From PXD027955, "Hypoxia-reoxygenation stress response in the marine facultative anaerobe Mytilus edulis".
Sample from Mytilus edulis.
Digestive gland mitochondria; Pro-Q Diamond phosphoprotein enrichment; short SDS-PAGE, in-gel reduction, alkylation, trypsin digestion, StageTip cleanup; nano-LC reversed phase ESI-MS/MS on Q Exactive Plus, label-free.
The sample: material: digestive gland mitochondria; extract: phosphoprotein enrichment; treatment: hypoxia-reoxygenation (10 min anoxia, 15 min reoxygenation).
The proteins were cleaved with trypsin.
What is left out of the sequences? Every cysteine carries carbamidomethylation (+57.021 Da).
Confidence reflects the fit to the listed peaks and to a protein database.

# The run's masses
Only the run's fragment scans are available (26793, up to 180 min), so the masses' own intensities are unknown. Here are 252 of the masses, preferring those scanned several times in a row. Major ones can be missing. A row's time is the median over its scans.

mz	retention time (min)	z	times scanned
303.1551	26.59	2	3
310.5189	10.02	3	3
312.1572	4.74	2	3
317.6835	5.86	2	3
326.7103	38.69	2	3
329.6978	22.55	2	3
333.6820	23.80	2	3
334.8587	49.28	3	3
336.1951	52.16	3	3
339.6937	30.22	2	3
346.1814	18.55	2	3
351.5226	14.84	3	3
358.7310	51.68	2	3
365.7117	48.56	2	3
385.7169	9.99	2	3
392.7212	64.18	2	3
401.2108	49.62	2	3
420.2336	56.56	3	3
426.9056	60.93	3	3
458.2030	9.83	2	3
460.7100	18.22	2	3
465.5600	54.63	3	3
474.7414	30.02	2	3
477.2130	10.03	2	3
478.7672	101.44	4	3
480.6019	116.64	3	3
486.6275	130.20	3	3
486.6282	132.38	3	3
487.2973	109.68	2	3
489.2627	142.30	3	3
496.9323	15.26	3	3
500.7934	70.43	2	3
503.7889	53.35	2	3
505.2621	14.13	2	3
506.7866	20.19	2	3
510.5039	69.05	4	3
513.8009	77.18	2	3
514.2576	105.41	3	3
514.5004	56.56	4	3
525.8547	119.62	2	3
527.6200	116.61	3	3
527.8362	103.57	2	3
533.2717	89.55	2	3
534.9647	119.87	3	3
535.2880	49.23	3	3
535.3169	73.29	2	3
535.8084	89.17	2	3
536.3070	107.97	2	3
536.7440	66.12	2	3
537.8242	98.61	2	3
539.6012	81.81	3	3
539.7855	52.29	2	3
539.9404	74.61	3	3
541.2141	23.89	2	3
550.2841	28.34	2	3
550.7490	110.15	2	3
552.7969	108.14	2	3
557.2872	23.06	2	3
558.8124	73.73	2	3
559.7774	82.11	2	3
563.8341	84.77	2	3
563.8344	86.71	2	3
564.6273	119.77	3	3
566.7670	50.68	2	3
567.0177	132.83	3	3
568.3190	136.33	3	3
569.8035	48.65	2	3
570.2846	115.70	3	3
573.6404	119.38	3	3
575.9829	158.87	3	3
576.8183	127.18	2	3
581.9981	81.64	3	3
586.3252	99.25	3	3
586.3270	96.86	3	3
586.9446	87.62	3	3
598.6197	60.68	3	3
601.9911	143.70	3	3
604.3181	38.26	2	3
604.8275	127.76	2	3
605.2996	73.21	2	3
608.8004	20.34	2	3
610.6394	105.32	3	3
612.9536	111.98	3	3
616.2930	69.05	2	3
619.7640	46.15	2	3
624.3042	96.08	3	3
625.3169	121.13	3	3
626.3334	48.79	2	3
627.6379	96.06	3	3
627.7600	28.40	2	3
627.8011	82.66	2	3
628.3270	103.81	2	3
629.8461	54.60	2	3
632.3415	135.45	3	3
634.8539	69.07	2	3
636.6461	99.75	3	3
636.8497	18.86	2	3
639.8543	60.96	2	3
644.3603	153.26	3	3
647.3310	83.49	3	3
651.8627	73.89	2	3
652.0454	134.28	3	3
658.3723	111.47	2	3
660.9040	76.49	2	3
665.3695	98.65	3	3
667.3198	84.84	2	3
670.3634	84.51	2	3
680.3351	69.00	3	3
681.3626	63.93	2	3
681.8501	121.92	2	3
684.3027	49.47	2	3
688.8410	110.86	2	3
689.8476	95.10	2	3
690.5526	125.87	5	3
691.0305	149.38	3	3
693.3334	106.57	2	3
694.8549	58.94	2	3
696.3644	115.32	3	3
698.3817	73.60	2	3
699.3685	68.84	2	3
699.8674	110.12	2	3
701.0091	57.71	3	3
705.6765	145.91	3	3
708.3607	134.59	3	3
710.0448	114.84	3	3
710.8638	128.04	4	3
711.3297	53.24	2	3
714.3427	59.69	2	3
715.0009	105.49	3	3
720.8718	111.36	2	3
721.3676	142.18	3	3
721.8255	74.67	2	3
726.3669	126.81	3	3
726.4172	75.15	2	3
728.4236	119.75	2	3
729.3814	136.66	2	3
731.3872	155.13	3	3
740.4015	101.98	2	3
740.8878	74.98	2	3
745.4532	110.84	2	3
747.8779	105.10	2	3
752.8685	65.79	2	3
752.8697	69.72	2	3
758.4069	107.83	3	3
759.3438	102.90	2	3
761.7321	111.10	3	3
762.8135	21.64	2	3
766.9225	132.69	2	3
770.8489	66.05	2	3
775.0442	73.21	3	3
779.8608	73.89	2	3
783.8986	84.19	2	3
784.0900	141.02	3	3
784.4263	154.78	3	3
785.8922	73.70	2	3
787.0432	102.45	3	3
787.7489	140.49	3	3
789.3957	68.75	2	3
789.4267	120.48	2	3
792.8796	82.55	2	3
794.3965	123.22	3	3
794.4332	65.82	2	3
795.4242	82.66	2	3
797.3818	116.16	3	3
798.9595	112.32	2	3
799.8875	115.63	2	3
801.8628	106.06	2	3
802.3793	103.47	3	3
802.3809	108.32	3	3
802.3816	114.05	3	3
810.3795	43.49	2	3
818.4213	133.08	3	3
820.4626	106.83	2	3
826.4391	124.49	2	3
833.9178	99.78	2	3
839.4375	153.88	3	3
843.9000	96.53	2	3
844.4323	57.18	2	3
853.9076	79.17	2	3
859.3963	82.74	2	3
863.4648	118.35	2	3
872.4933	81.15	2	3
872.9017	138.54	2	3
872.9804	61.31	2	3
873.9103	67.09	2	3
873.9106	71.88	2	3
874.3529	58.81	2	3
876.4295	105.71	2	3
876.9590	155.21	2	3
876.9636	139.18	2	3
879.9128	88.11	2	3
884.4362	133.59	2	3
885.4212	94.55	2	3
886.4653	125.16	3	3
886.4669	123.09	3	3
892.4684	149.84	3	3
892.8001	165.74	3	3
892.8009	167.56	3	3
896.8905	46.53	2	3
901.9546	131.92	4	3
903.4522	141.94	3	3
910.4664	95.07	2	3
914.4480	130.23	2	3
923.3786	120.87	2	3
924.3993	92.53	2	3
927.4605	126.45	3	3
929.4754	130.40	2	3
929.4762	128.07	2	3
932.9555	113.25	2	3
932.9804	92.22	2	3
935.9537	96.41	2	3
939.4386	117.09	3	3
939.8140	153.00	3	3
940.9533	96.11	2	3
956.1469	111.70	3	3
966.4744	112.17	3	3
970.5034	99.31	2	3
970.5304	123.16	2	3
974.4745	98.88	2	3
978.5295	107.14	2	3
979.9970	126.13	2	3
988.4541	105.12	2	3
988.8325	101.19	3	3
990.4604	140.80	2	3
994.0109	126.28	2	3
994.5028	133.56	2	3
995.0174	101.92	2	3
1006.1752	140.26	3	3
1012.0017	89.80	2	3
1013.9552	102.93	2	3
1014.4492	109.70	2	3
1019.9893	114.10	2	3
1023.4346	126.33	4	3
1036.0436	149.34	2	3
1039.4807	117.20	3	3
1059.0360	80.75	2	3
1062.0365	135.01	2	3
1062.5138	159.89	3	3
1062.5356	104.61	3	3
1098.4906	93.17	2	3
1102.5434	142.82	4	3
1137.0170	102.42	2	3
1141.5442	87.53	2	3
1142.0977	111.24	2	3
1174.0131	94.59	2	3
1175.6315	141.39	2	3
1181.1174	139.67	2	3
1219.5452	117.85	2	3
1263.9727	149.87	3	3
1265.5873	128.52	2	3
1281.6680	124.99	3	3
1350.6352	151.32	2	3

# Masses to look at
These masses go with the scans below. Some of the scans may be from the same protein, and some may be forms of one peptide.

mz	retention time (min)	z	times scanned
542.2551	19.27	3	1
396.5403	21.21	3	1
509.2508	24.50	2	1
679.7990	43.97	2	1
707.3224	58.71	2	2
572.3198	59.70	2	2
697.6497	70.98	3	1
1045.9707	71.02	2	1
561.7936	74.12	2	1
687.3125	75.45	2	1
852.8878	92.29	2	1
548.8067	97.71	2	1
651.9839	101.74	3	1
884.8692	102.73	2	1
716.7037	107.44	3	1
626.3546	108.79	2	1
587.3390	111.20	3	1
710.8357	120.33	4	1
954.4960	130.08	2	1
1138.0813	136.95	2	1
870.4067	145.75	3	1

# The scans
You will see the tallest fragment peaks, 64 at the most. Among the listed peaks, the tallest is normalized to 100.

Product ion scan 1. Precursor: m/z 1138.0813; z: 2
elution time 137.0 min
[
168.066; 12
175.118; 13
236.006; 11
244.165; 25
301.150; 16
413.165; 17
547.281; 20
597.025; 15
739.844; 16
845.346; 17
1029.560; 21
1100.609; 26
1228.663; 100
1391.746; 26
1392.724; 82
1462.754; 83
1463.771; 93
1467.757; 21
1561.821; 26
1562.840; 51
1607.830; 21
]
Ion assignments: [(175.12, "y1"), (547.28, "y5"), (1029.56, "y10"), (1100.61, "y11"), (1228.66, "y13"), (1391.75, "y14"), (1462.75, "y15"), (1561.82, "y16"), (301.15, "b3"), (413.17, "int(PDEA)")]
Sequence: SVNPDEAVAYGAAVQAAILSGDR via the M+1 peak (90%)
From: HSPA1s (MEDL_59874, A0A8S3UQK8)

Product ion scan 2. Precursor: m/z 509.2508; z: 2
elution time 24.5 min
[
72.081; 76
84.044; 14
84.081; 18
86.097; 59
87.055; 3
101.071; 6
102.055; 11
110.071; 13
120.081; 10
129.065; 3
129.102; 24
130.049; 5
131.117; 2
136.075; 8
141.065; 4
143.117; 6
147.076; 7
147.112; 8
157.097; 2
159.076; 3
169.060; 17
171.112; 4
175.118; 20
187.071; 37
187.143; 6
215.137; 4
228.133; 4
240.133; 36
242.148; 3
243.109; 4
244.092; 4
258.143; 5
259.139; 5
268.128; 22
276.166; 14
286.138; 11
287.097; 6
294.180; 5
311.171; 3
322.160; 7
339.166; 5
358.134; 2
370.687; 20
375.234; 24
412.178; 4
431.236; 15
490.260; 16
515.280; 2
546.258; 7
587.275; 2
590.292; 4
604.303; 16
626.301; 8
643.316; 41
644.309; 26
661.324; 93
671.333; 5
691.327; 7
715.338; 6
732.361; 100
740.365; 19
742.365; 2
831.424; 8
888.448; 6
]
Ion assignments: [(175.12, "y1"), (276.17, "y2"), (375.23, "y3"), (490.26, "y4"), (604.30, "y5"), (661.32, "y6"), (732.36, "y7"), (831.42, "y8"), (888.45, "y9"), (187.07, "b2"), (286.14, "b3"), (259.14, "y2-NH3"), (587.28, "y5-NH3"), (643.32, "y6-H2O"), (322.16, "y6-H2O 2+"), (715.34, "y7-NH3"), (169.06, "b2-H2O"), (268.13, "b3-H2O"), (339.17, "b4-H2O"), (102.06, "a1"), (159.08, "a2"), (258.14, "a3"), (101.07, "int(AG-CO)"), (129.07, "int(AG)"), (129.10, "int(GV-CO)"), (143.12, "int(VA-CO)"), (157.10, "int(GV)"), (171.11, "int(VA)"), (228.13, "int(GVA)"), (243.11, "int(AGN)"), (287.10, "int(GND)"), (358.13, "int(AGND)"), (72.08, "V immonium"), (84.04, "E-H2O immonium"), (87.06, "N immonium")]
Sequence: EGVAGNDVTR (99%)
From: AMP deaminase 2 (MEDL_34808, A0A8S3SWV5)

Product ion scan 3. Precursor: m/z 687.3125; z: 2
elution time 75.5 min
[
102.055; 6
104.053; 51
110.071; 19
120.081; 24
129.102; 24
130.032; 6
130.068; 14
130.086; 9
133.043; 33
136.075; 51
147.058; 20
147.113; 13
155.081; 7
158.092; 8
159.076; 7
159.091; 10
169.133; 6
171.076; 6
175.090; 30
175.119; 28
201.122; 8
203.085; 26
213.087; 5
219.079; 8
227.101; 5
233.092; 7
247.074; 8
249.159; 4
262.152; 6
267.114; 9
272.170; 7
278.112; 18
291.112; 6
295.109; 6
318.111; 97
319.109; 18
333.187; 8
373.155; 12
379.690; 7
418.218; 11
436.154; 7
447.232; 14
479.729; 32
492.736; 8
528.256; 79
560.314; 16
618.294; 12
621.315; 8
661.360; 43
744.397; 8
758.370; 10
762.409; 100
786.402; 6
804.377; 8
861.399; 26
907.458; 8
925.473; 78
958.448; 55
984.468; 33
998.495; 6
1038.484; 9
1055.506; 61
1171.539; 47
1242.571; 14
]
Ion assignments: [(175.12, "y1"), (262.15, "y2"), (333.19, "y3"), (447.23, "y4"), (560.31, "y5"), (661.36, "y6"), (762.41, "y7"), (925.47, "y8"), (1171.54, "y10"), (1242.57, "y11"), (203.09, "b2"), (318.11, "b3"), (158.09, "y1-NH3"), (744.40, "y7-H2O"), (907.46, "y8-H2O"), (175.09, "a2"), (159.08, "int(AS)"), (219.08, "int(DM-CO)"), (247.07, "int(DM)"), (267.11, "int(MY-CO)"), (295.11, "int(MY)"), (104.05, "M immonium"), (136.08, "Y immonium")]
Sequence: MADMYTTLNASR (99%)
From: Isovaleryl-CoA dehydrogenase, mitochondrial (MEDL_28929, A0A8S3S9V9)

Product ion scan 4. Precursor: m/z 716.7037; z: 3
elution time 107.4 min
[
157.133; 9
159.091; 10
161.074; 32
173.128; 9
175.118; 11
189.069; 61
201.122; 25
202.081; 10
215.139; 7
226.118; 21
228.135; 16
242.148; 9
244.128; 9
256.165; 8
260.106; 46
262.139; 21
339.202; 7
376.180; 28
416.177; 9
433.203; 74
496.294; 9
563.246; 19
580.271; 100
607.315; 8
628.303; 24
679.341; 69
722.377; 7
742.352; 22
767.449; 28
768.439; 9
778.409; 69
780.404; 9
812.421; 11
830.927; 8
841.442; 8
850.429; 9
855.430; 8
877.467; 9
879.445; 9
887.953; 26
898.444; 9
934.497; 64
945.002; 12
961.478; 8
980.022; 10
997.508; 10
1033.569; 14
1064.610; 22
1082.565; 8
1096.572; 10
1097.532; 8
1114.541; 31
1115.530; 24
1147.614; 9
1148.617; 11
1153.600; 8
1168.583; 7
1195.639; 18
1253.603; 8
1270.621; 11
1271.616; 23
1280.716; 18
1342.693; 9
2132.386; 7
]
Ion assignments: -
Sequence: none found

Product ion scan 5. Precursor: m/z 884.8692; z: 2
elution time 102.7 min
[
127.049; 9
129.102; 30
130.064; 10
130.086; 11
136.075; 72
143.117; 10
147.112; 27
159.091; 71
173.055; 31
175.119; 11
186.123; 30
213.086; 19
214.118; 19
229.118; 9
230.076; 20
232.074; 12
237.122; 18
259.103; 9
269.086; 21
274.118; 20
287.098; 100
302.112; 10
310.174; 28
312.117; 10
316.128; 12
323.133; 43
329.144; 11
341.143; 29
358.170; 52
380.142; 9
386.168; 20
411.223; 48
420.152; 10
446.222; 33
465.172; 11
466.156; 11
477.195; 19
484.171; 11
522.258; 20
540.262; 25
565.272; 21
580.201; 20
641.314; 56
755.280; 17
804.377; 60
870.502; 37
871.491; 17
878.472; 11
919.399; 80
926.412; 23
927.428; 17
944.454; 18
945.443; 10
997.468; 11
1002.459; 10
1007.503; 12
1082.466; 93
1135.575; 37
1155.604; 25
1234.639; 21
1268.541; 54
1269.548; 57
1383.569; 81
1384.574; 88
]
Ion assignments: [(147.11, "y1"), (310.17, "y2"), (411.22, "y3"), (540.26, "y4"), (641.31, "y5"), (804.38, "y6"), (919.40, "y7"), (1082.47, "y8"), (1268.54, "y9"), (1383.57, "y10"), (173.06, "b2"), (287.10, "b3"), (386.17, "b4"), (129.10, "y1-H2O"), (130.09, "y1-NH3"), (522.26, "y4-H2O"), (269.09, "b3-H2O"), (484.17, "b5-NH3"), (259.10, "a3"), (358.17, "a4"), (186.12, "int(NV-CO)"), (214.12, "int(NV)"), (230.08, "int(DN)"), (274.12, "int(DW-CO)"), (302.11, "int(DW)"), (329.14, "int(DNV)"), (380.14, "int(DYT)"), (465.17, "int(DWY)"), (580.20, "int(DWYD)"), (136.08, "Y immonium"), (159.09, "W immonium"), (1269.55, "y9 13C"), (1384.57, "y10 13C")]
Sequence: GDNVDWYDYTETYK (99%)
From: SLC10A3_5 (MEDL_52496, A0A8S3UCE9)

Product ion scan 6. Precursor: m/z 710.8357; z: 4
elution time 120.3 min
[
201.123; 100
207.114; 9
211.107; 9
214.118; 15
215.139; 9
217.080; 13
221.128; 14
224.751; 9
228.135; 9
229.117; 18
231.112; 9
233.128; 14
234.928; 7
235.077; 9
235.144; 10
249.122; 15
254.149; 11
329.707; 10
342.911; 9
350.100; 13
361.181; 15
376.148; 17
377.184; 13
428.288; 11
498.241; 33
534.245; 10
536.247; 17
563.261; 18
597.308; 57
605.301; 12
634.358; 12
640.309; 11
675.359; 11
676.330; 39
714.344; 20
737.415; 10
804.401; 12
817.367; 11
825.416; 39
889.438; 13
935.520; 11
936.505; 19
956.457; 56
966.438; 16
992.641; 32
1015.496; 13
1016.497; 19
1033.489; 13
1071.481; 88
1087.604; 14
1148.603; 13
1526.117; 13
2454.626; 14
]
Ion assignments: [(361.18, "y3"), (498.24, "y4"), (597.31, "y5"), (825.42, "y7"), (956.46, "y8"), (1071.48, "y9"), (536.25, "y9 2+"), (229.12, "b2"), (211.11, "b2-H2O"), (201.12, "a2"), (214.12, "int(NV)"), (221.13, "int(FT-CO)"), (228.14, "int(LN)"), (231.11, "int(FT-H2O)"), (249.12, "int(FT)"), (350.10, "int(SM(ox)D)"), (376.15, "int(PYD)")]
Sequence: EVFTSM(ox)DLKPYDLNVDMLDVHADR via the M+1 peak (65%); alternatively EVFTSM(ox)DLKPYDLN(deam)VDMLDVHADR (20%)
A deamidated peptide is hard to tell from a heavier isotope of the unmodified one.
From: AMP deaminase 2 (MEDL_34808, A0A8S3SWV5)

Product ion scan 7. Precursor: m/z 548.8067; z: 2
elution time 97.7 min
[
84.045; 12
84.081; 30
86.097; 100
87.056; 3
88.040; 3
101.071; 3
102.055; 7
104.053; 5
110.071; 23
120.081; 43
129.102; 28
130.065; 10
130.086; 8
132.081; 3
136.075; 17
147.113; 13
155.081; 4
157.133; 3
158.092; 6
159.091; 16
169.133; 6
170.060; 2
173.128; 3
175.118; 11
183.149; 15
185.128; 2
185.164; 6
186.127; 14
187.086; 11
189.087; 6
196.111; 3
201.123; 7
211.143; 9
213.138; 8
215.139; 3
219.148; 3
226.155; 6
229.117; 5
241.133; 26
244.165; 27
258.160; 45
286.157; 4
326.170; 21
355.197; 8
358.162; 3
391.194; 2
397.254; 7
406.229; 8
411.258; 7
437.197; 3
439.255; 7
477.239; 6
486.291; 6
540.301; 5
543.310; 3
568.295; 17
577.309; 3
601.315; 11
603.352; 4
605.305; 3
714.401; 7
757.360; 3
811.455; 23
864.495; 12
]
Ion assignments: [(147.11, "y1"), (244.17, "y2"), (486.29, "y4"), (601.32, "y5"), (714.40, "y6"), (811.46, "y7"), (406.23, "y7 2+"), (286.16, "b2"), (129.10, "y1-H2O"), (130.09, "y1-NH3"), (226.16, "y2-H2O"), (355.20, "y3-H2O"), (258.16, "a2"), (326.17, "int(PLD)"), (358.16, "int(DIE)"), (439.26, "int(PLDI)"), (568.30, "int(PLDIE)"), (84.05, "E-H2O immonium"), (84.08, "K-NH3 immonium"), (86.10, "L/I immonium"), (88.04, "D immonium"), (102.06, "E immonium"), (159.09, "W immonium")]
Sequence: WVPLDIEPK (99%)
From: LARP1 (MEDL_69241, A0A8S3VNA5)

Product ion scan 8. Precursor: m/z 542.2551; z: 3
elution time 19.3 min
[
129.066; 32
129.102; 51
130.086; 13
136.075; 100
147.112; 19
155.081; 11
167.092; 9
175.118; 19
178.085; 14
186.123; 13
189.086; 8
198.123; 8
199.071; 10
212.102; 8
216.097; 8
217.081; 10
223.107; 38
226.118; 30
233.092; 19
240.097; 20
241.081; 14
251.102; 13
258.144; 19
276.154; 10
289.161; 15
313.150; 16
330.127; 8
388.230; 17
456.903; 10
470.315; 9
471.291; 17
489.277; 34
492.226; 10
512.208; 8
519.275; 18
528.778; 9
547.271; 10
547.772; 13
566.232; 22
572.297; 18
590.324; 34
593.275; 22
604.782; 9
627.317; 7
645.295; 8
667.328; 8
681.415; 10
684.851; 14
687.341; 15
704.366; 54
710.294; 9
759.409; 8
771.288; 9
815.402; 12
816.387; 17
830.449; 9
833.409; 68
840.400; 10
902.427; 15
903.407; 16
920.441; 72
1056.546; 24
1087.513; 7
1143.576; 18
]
Ion assignments: [(147.11, "y1"), (276.15, "y2"), (492.23, "y4"), (593.28, "y5"), (547.27, "y10 2+"), (604.78, "y11 2+"), (129.10, "y1-H2O"), (130.09, "y1-NH3"), (258.14, "y2-H2O"), (512.21, "b5-H2O"), (771.29, "b8-H2O"), (547.77, "y10 2+ 13C")]
Sequence: QATNDSGDKLTSEEK via the M+2 peak (90%)
From: HSPA1s (MEDL_59874, A0A8S3UQK8)

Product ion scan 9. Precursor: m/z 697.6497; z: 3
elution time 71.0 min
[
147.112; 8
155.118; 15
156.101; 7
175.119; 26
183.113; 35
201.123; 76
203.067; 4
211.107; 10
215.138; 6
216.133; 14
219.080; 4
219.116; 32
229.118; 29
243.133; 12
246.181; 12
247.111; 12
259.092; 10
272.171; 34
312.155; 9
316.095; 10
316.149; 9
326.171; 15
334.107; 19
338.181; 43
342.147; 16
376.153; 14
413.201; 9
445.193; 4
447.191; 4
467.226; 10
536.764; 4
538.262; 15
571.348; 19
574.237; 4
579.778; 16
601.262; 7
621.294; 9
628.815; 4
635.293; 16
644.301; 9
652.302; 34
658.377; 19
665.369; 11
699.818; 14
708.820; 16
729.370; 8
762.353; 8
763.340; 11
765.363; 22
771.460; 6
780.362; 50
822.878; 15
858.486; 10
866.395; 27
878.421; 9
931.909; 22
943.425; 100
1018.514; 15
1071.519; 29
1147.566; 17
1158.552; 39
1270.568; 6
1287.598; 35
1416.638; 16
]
Ion assignments: [(175.12, "y1"), (338.18, "y2"), (467.23, "y3"), (538.26, "y4"), (652.30, "y5"), (780.36, "y6"), (943.43, "y7"), (1071.52, "y8"), (1158.55, "y9"), (579.78, "y9 2+"), (1287.60, "y10"), (644.30, "y10 2+"), (1416.64, "y11"), (708.82, "y11 2+"), (765.36, "y12 2+"), (822.88, "y13 2+"), (866.40, "y14 2+"), (931.91, "y15 2+"), (229.12, "b2"), (447.19, "b4"), (762.35, "y6-H2O"), (763.34, "y6-NH3"), (1270.57, "y10-NH3"), (635.29, "y10-H2O 2+"), (699.82, "y11-H2O 2+"), (211.11, "b2-H2O"), (342.15, "b3-H2O"), (201.12, "a2"), (203.07, "int(SD)"), (215.14, "int(LE-CO)"), (216.13, "int(SK)"), (219.08, "int(MS)"), (243.13, "int(LE)"), (259.09, "int(EE)"), (316.10, "int(MSD-H2O)"), (316.15, "int(SDL)"), (334.11, "int(MSD)"), (445.19, "int(SDLE)")]
Sequence: EVMSDLEESKYQNAEYR (99%)
From: AMP deaminase 2 (MEDL_34808, A0A8S3SWV5)

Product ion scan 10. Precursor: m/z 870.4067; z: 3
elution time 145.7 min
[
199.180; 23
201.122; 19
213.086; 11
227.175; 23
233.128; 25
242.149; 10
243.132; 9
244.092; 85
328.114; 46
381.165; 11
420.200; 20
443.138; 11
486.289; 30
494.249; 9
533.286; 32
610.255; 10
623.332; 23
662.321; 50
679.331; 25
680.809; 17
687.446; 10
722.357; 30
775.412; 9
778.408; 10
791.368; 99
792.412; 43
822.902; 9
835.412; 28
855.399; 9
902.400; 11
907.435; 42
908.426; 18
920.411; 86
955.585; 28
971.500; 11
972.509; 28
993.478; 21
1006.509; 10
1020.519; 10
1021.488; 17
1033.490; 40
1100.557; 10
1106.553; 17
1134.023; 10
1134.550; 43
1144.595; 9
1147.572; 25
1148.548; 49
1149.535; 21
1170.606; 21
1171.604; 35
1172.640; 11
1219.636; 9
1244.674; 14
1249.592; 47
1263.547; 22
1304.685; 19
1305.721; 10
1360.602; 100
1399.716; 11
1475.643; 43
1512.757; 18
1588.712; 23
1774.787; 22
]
Ion assignments: -
Sequence: unknown

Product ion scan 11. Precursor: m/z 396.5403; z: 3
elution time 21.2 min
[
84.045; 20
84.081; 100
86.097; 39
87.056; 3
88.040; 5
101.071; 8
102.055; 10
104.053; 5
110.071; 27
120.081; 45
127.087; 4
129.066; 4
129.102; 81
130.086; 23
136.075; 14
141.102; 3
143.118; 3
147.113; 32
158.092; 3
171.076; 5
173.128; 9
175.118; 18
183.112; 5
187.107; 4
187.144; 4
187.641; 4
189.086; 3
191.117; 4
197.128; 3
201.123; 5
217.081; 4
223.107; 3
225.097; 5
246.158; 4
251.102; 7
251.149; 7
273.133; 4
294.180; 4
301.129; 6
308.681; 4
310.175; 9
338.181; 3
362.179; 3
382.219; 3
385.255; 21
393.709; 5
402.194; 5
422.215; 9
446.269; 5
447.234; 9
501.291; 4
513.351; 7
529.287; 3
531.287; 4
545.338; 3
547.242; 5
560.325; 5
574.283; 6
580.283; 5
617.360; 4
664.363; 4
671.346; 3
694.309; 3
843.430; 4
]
Ion assignments: [(147.11, "y1"), (310.18, "y2"), (447.23, "y3"), (560.33, "y4"), (393.71, "y6 2+"), (843.43, "y7"), (422.22, "y7 2+"), (402.19, "b4"), (129.10, "y1-H2O"), (130.09, "y1-NH3"), (671.35, "y5-H2O"), (84.05, "E-H2O immonium"), (84.08, "K-NH3 immonium"), (86.10, "L/I immonium"), (88.04, "D immonium"), (102.06, "E immonium"), (110.07, "H immonium"), (136.08, "Y immonium")]
Sequence: KTDGPELHYK (99%)
From: AMP deaminase 2 (MEDL_34808, A0A8S3SWV5)

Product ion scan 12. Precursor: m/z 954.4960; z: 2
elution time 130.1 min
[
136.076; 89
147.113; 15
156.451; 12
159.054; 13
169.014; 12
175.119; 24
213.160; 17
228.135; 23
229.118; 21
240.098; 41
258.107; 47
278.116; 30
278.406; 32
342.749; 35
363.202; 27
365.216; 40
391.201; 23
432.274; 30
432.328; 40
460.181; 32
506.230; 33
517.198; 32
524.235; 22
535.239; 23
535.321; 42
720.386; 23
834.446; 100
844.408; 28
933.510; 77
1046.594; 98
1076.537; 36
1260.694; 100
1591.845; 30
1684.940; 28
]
Ion assignments: [(147.11, "y1"), (365.22, "y3"), (535.32, "y5"), (834.45, "y8"), (933.51, "y9"), (1046.59, "y10"), (1260.69, "y12"), (258.11, "b2"), (240.10, "b2-H2O"), (460.18, "b4-H2O"), (517.20, "b5-H2O"), (213.16, "int(VL)"), (228.14, "int(GGI)"), (229.12, "int(ID)"), (136.08, "Y immonium")]
Sequence: EQYGGIDVLVNNAGIAFK (90%)
From: carbonyl reductase (NADPH) (MEDL_24866, A0A8S3RVK5)

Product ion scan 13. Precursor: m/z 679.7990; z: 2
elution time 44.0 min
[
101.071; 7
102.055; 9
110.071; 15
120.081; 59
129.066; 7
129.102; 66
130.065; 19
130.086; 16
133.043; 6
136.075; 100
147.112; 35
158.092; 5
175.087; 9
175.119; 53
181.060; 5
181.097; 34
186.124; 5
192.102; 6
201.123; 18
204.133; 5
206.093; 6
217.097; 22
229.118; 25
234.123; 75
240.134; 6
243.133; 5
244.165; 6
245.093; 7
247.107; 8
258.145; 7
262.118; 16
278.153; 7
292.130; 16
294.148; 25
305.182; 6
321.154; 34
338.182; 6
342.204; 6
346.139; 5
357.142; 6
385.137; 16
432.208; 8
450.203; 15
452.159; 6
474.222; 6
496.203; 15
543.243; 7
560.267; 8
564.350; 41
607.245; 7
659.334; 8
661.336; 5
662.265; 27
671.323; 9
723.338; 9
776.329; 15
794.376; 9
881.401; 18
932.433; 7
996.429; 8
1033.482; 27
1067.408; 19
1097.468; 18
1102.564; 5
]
Ion assignments: [(147.11, "y1"), (294.15, "y2"), (496.20, "y4"), (723.34, "y6"), (794.38, "y7"), (881.40, "y8"), (996.43, "y9"), (1097.47, "y10"), (262.12, "b2"), (129.10, "y1-H2O"), (130.09, "y1-NH3"), (432.21, "y4-CH4SO"), (560.27, "y5-CH4SO"), (607.25, "y5-NH3"), (659.33, "y6-CH4SO"), (932.43, "y9-CH4SO"), (1033.48, "y10-CH4SO"), (245.09, "b2-NH3"), (346.14, "b3-NH3"), (234.12, "a2"), (240.13, "int(SAV-H2O)"), (258.15, "int(SAV)"), (101.07, "Q immonium"), (120.08, "F immonium")]
Sequence: NFTDSAVQSDM(ox)K (99%)
From: HSPA1s (MEDL_59874, A0A8S3UQK8)

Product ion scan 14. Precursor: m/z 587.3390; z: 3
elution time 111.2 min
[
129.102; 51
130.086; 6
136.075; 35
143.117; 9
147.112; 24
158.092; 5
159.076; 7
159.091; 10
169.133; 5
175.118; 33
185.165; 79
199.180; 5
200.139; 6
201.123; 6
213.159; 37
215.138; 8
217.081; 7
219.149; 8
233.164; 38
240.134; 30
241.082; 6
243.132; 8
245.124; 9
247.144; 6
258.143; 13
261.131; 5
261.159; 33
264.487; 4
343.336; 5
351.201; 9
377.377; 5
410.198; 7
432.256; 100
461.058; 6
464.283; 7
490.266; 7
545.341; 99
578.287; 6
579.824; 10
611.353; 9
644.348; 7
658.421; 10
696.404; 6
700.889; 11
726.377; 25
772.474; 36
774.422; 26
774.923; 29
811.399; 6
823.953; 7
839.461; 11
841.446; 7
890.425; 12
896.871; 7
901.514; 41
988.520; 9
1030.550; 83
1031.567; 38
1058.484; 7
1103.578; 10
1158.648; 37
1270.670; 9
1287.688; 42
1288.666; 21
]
Ion assignments: [(175.12, "y1"), (432.26, "y4"), (545.34, "y5"), (658.42, "y6"), (772.47, "y7"), (901.51, "y8"), (1030.55, "y9"), (1158.65, "y10"), (579.82, "y10 2+"), (1287.69, "y11"), (644.35, "y11 2+"), (700.89, "y12 2+"), (774.42, "y13 2+"), (823.95, "y14 2+"), (213.16, "b2"), (988.52, "b8"), (158.09, "y1-NH3"), (245.12, "y2-NH3"), (1270.67, "y11-NH3"), (185.17, "a2"), (201.12, "int(LS)"), (215.14, "int(LE-CO)"), (219.15, "int(VF-CO)"), (233.16, "int(FL-CO)"), (240.13, "int(EK-H2O)"), (243.13, "int(LE)"), (247.14, "int(VF)"), (258.14, "int(EK)"), (261.16, "int(FL)"), (774.92, "y13 2+ 13C")]
Sequence: IVFLEKEENILGLSR (99%)
From: CPD (MEDL_19239, A0A8S3RDM3)

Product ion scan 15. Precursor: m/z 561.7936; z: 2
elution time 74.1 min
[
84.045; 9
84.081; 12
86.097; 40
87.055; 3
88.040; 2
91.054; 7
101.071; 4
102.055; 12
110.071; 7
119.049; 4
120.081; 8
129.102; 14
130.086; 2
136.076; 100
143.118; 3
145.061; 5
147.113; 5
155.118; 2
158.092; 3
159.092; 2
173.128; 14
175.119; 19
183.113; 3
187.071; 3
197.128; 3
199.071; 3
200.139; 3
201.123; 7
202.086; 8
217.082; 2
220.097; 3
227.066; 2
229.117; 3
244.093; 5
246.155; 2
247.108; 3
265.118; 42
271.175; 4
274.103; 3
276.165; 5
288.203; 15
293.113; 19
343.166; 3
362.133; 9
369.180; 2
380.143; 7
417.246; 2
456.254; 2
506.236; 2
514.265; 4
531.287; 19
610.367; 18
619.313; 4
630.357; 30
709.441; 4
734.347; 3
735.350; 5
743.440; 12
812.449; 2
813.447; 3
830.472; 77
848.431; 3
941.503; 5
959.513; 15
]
Ion assignments: [(175.12, "y1"), (288.20, "y2"), (417.25, "y3"), (531.29, "y4"), (630.36, "y5"), (743.44, "y6"), (830.47, "y7"), (959.51, "y8"), (293.11, "b2"), (380.14, "b3"), (158.09, "y1-NH3"), (271.18, "y2-NH3"), (514.27, "y4-NH3"), (813.45, "y7-NH3"), (941.50, "y8-H2O"), (362.13, "b3-H2O"), (265.12, "a2"), (173.13, "int(SL-CO)"), (183.11, "int(SL-H2O)"), (199.07, "int(ES-H2O)"), (201.12, "int(SL)"), (217.08, "int(ES)"), (244.09, "int(NE)"), (84.05, "E-H2O immonium"), (86.10, "L/I immonium"), (87.06, "N immonium"), (102.06, "E immonium"), (136.08, "Y immonium")]
Sequence: YESLVNELR (99%)
From: AMP deaminase 2 (MEDL_34808, A0A8S3SWV5)

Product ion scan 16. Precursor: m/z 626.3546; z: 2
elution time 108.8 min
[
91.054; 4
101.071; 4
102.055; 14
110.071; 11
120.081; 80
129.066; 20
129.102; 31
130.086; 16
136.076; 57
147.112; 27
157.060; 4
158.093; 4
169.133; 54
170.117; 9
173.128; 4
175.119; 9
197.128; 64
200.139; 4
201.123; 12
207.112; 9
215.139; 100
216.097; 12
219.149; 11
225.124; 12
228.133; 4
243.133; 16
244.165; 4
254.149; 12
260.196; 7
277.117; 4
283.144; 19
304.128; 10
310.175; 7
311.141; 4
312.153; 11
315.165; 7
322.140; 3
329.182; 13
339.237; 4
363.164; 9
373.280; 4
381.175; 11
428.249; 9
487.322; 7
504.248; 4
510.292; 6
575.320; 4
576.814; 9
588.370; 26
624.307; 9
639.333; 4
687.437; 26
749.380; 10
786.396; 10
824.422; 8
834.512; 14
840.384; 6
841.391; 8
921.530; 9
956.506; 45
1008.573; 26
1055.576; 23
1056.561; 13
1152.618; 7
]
Ion assignments: [(147.11, "y1"), (310.18, "y2"), (510.29, "y4"), (639.33, "y5"), (786.40, "y6"), (956.51, "y8"), (1055.58, "y9"), (1152.62, "y10"), (576.81, "y10 2+"), (197.13, "b2"), (129.10, "y1-H2O"), (130.09, "y1-NH3"), (169.13, "a2"), (173.13, "int(SL-CO)"), (201.12, "int(SL)"), (254.15, "int(PVG)"), (277.12, "int(FE)"), (102.06, "E immonium"), (120.08, "F immonium"), (136.08, "Y immonium")]
Sequence: VPVGLFESLYK (98%)
From: Uncharacterized protein (MEDL_67275, A0A8S3VLE6)
Probably mixed in: EISSFVTNIIK/2 at m/z 625.85, with b2 243.13, y2 260.20, y3 373.28, y4 487.32, y5 588.37, y6 687.44, y9 1008.57

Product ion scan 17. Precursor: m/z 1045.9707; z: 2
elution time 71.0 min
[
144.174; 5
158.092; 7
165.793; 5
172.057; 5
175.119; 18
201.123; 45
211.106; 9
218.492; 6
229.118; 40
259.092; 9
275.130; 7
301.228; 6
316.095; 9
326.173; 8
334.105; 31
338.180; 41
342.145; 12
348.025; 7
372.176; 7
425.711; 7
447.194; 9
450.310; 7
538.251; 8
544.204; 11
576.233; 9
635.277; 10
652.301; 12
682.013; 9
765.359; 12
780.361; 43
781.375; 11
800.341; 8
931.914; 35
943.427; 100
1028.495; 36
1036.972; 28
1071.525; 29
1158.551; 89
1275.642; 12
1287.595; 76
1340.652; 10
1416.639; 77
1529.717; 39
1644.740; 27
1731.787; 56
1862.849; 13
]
Same neutral mass as scan 9, at another charge and at about the same time. Shared peaks include that scan's y6, y7, y8, y9, y10, y11, y12 2+ and y15 2+.
Ion assignments: [(175.12, "y1"), (338.18, "y2"), (652.30, "y5"), (780.36, "y6"), (943.43, "y7"), (1071.53, "y8"), (1158.55, "y9"), (1287.60, "y10"), (1416.64, "y11"), (1529.72, "y12"), (765.36, "y12 2+"), (1644.74, "y13"), (1731.79, "y14"), (931.91, "y15 2+"), (229.12, "b2"), (447.19, "b4"), (158.09, "y1-NH3"), (635.28, "y5-NH3"), (211.11, "b2-H2O"), (342.15, "b3-H2O"), (544.20, "b5-H2O"), (201.12, "a2"), (1036.97, "prec-H2O 2+"), (259.09, "int(EE)"), (316.10, "int(MSD-H2O)"), (334.11, "int(MSD)"), (372.18, "int(LEE)")]
Sequence: EVMSDLEESKYQNAEYR (99%)
From: AMP deaminase 2 (MEDL_34808, A0A8S3SWV5)

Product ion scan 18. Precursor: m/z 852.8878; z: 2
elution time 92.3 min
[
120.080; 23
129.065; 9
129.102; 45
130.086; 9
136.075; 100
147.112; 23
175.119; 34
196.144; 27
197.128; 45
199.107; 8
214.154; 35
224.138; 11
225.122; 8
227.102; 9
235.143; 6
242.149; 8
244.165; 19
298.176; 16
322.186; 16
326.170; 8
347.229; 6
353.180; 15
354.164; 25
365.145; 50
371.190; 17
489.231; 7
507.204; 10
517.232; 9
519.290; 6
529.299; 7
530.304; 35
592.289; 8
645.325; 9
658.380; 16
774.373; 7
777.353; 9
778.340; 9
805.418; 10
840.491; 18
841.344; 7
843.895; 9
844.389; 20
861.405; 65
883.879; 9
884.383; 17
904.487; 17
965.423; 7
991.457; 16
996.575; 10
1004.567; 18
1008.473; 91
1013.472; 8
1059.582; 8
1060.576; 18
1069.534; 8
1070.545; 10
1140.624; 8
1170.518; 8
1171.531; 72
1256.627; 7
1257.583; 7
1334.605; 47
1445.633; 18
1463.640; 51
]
Ion assignments: [(175.12, "y1"), (530.30, "y4"), (645.33, "y5"), (774.37, "y6"), (861.41, "y7"), (1008.47, "y8"), (1171.53, "y9"), (1334.61, "y10"), (1463.64, "y11"), (242.15, "b2"), (371.19, "b3"), (844.39, "b6"), (1445.63, "y11-H2O"), (224.14, "b2-H2O"), (225.12, "b2-NH3"), (353.18, "b3-H2O"), (354.16, "b3-NH3"), (517.23, "b4-NH3"), (214.15, "a2"), (843.90, "prec-H2O 2+"), (120.08, "F immonium"), (136.08, "Y immonium")]
Sequence: QIEYYFSEDNLQR (90%)
From: LARP1 (MEDL_69241, A0A8S3VNA5)

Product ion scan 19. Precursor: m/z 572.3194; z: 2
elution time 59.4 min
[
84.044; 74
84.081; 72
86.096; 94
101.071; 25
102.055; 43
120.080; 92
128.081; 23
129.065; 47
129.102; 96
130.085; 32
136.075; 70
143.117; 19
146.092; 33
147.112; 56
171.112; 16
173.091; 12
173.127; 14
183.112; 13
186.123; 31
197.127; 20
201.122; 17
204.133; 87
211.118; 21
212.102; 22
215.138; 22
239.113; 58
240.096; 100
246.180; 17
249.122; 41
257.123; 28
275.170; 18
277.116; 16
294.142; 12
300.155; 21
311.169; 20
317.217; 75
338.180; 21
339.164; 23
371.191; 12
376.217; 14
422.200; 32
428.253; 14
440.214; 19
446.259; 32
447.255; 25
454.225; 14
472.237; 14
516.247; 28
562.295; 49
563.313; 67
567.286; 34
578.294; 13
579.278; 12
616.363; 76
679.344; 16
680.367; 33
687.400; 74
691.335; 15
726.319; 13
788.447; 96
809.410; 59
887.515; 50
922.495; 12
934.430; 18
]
Ion assignments: [(147.11, "y1"), (204.13, "y2"), (317.22, "y3"), (446.26, "y4"), (616.36, "y6"), (687.40, "y7"), (788.45, "y8"), (887.52, "y9"), (257.12, "b2"), (129.10, "y1-H2O"), (130.09, "y1-NH3"), (186.12, "y2-H2O"), (239.11, "b2-H2O"), (240.10, "b2-NH3"), (338.18, "b3-H2O"), (339.16, "b3-NH3"), (440.21, "b4-NH3"), (567.29, "b6-H2O"), (680.37, "b7-H2O"), (809.41, "b8-H2O"), (922.50, "b9-H2O"), (101.07, "a1"), (563.31, "prec-H2O 2+"), (129.07, "int(AG)"), (143.12, "int(GL-CO)"), (171.11, "int(GL)"), (173.09, "int(TA)"), (173.13, "int(VT-CO)"), (183.11, "int(VT-H2O)"), (201.12, "int(VT)"), (300.16, "int(GLE)"), (371.19, "int(AGLE)"), (84.04, "E-H2O immonium"), (84.08, "K-NH3 immonium"), (86.10, "L/I immonium"), (102.06, "E immonium")]
Sequence: QQVTAGLELGK (99%)
From: Myb/SANT-like DNA-binding domain-containing protein (MEDL_10531, A0A8S3QGY5)

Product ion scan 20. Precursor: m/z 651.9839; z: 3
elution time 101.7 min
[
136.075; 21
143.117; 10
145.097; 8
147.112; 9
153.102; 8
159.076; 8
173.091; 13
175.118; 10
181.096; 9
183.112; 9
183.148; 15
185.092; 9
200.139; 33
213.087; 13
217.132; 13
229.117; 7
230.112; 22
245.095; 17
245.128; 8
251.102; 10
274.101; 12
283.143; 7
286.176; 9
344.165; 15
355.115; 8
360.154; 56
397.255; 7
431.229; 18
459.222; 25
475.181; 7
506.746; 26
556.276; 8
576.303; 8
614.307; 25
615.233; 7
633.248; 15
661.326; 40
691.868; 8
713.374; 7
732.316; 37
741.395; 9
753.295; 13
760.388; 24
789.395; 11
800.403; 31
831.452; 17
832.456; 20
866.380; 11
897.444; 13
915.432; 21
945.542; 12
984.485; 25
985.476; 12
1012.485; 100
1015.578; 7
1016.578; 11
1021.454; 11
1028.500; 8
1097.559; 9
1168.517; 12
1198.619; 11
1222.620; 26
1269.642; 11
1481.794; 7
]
Ion assignments: [(147.11, "y1"), (397.26, "y3"), (614.31, "y5"), (713.37, "y6"), (800.40, "y7"), (915.43, "y8"), (1012.49, "y9"), (506.75, "y9 2+"), (1222.62, "y11"), (159.08, "b2"), (274.10, "b3"), (633.25, "b6"), (732.32, "b7"), (615.23, "b6-H2O"), (355.12, "int(GCH)"), (360.15, "int(DPF)"), (459.22, "int(PFDV)"), (475.18, "int(DPFD)"), (556.28, "int(PFDVP)")]
Sequence: TGDPFDVPIPDSVGCHLK (99%)
From: AMP deaminase 2 (MEDL_34808, A0A8S3SWV5)

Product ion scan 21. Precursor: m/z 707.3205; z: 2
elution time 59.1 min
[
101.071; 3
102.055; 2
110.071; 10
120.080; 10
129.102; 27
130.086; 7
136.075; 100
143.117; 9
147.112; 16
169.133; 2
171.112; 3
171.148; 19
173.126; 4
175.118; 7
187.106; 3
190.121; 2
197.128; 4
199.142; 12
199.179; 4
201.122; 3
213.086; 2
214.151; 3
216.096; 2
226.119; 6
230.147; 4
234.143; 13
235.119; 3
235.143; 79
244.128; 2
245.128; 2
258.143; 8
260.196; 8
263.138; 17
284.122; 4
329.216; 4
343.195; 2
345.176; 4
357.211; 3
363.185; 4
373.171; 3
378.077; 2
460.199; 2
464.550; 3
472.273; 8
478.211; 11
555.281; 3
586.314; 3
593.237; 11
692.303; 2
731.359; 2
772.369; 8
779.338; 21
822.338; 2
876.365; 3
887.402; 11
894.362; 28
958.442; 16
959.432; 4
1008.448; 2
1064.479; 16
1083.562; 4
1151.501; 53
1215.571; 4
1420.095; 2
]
Ion assignments: [(147.11, "y1"), (234.14, "y2"), (363.19, "y3"), (478.21, "y4"), (593.24, "y5"), (692.30, "y6"), (779.34, "y7"), (894.36, "y8"), (1064.48, "y10"), (1151.50, "y11"), (263.14, "b2"), (129.10, "y1-H2O"), (130.09, "y1-NH3"), (345.18, "y3-H2O"), (460.20, "y4-H2O"), (876.37, "y8-H2O"), (245.13, "b2-H2O"), (235.14, "a2"), (143.12, "int(GI-CO)"), (171.11, "int(GI)"), (187.11, "int(VS)"), (226.12, "int(VSG-H2O)"), (244.13, "int(VSG)"), (258.14, "int(SGI)"), (357.21, "int(VSGI)"), (373.17, "int(SGID)"), (102.06, "E immonium"), (136.08, "Y immonium")]
Sequence: YVSGIDSVDDESK (99%)
From: AMP deaminase 2 (MEDL_34808, A0A8S3SWV5)

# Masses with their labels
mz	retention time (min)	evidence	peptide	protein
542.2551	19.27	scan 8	QATNDSGDKLTSEEK via the M+2 peak	HSPA1s (A0A8S3UQK8)
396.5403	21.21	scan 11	KTDGPELHYK	AMP deaminase 2 (A0A8S3SWV5)
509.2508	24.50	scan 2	EGVAGNDVTR	AMP deaminase 2 (A0A8S3SWV5)
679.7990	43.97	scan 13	NFTDSAVQSDM(ox)K	HSPA1s (A0A8S3UQK8)
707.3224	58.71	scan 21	YVSGIDSVDDESK	AMP deaminase 2 (A0A8S3SWV5)
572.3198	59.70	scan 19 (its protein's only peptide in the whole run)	QQVTAGLELGK	Myb/SANT-like DNA-binding domain-containing protein (A0A8S3QGY5) (rests on one peptide)
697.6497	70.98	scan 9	EVMSDLEESKYQNAEYR	AMP deaminase 2 (A0A8S3SWV5)
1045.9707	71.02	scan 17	EVMSDLEESKYQNAEYR	AMP deaminase 2 (A0A8S3SWV5)
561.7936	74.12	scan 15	YESLVNELR	AMP deaminase 2 (A0A8S3SWV5)
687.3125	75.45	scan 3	MADMYTTLNASR	Isovaleryl-CoA dehydrogenase, mitochondrial (A0A8S3S9V9)
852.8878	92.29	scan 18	QIEYYFSEDNLQR	LARP1 (A0A8S3VNA5)
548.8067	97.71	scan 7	WVPLDIEPK	LARP1 (A0A8S3VNA5)
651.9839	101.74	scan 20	TGDPFDVPIPDSVGCHLK	AMP deaminase 2 (A0A8S3SWV5)
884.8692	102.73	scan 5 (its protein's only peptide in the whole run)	GDNVDWYDYTETYK	SLC10A3_5 (A0A8S3UCE9) (rests on one peptide)
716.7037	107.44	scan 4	not assigned	-
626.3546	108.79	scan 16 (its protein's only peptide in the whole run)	VPVGLFESLYK	Uncharacterized protein (A0A8S3VLE6) (rests on one peptide)
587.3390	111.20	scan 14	IVFLEKEENILGLSR	CPD (A0A8S3RDM3)
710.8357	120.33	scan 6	EVFTSM(ox)DLKPYDLNVDMLDVHADR via the M+1 peak (uncertain)	AMP deaminase 2 (A0A8S3SWV5)
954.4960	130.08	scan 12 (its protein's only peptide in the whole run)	EQYGGIDVLVNNAGIAFK	carbonyl reductase (NADPH) (A0A8S3RVK5) (rests on one peptide)
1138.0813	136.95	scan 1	SVNPDEAVAYGAAVQAAILSGDR via the M+1 peak	HSPA1s (A0A8S3UQK8)
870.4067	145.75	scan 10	not assigned	-

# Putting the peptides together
- Scans 1, 8 and 13: 3 peptides of HSPA1s (MEDL_59874, A0A8S3UQK8). These scans cover residues 385-396, 671-693 and 819-833 of its 907 residues.
- Scans 2, 6, 9, 11, 15, 17, 20 and 21: 7 peptides of AMP deaminase 2 (MEDL_34808, A0A8S3SWV5). These scans cover residues 54-63, 277-294, 430-453, 496-512, 592-604, 795-804 and 816-824 of its 846 residues.
- Scans 7 and 18: 2 peptides of LARP1 (MEDL_69241, A0A8S3VNA5). These scans cover residues 203-211 and 348-360 of its 1271 residues.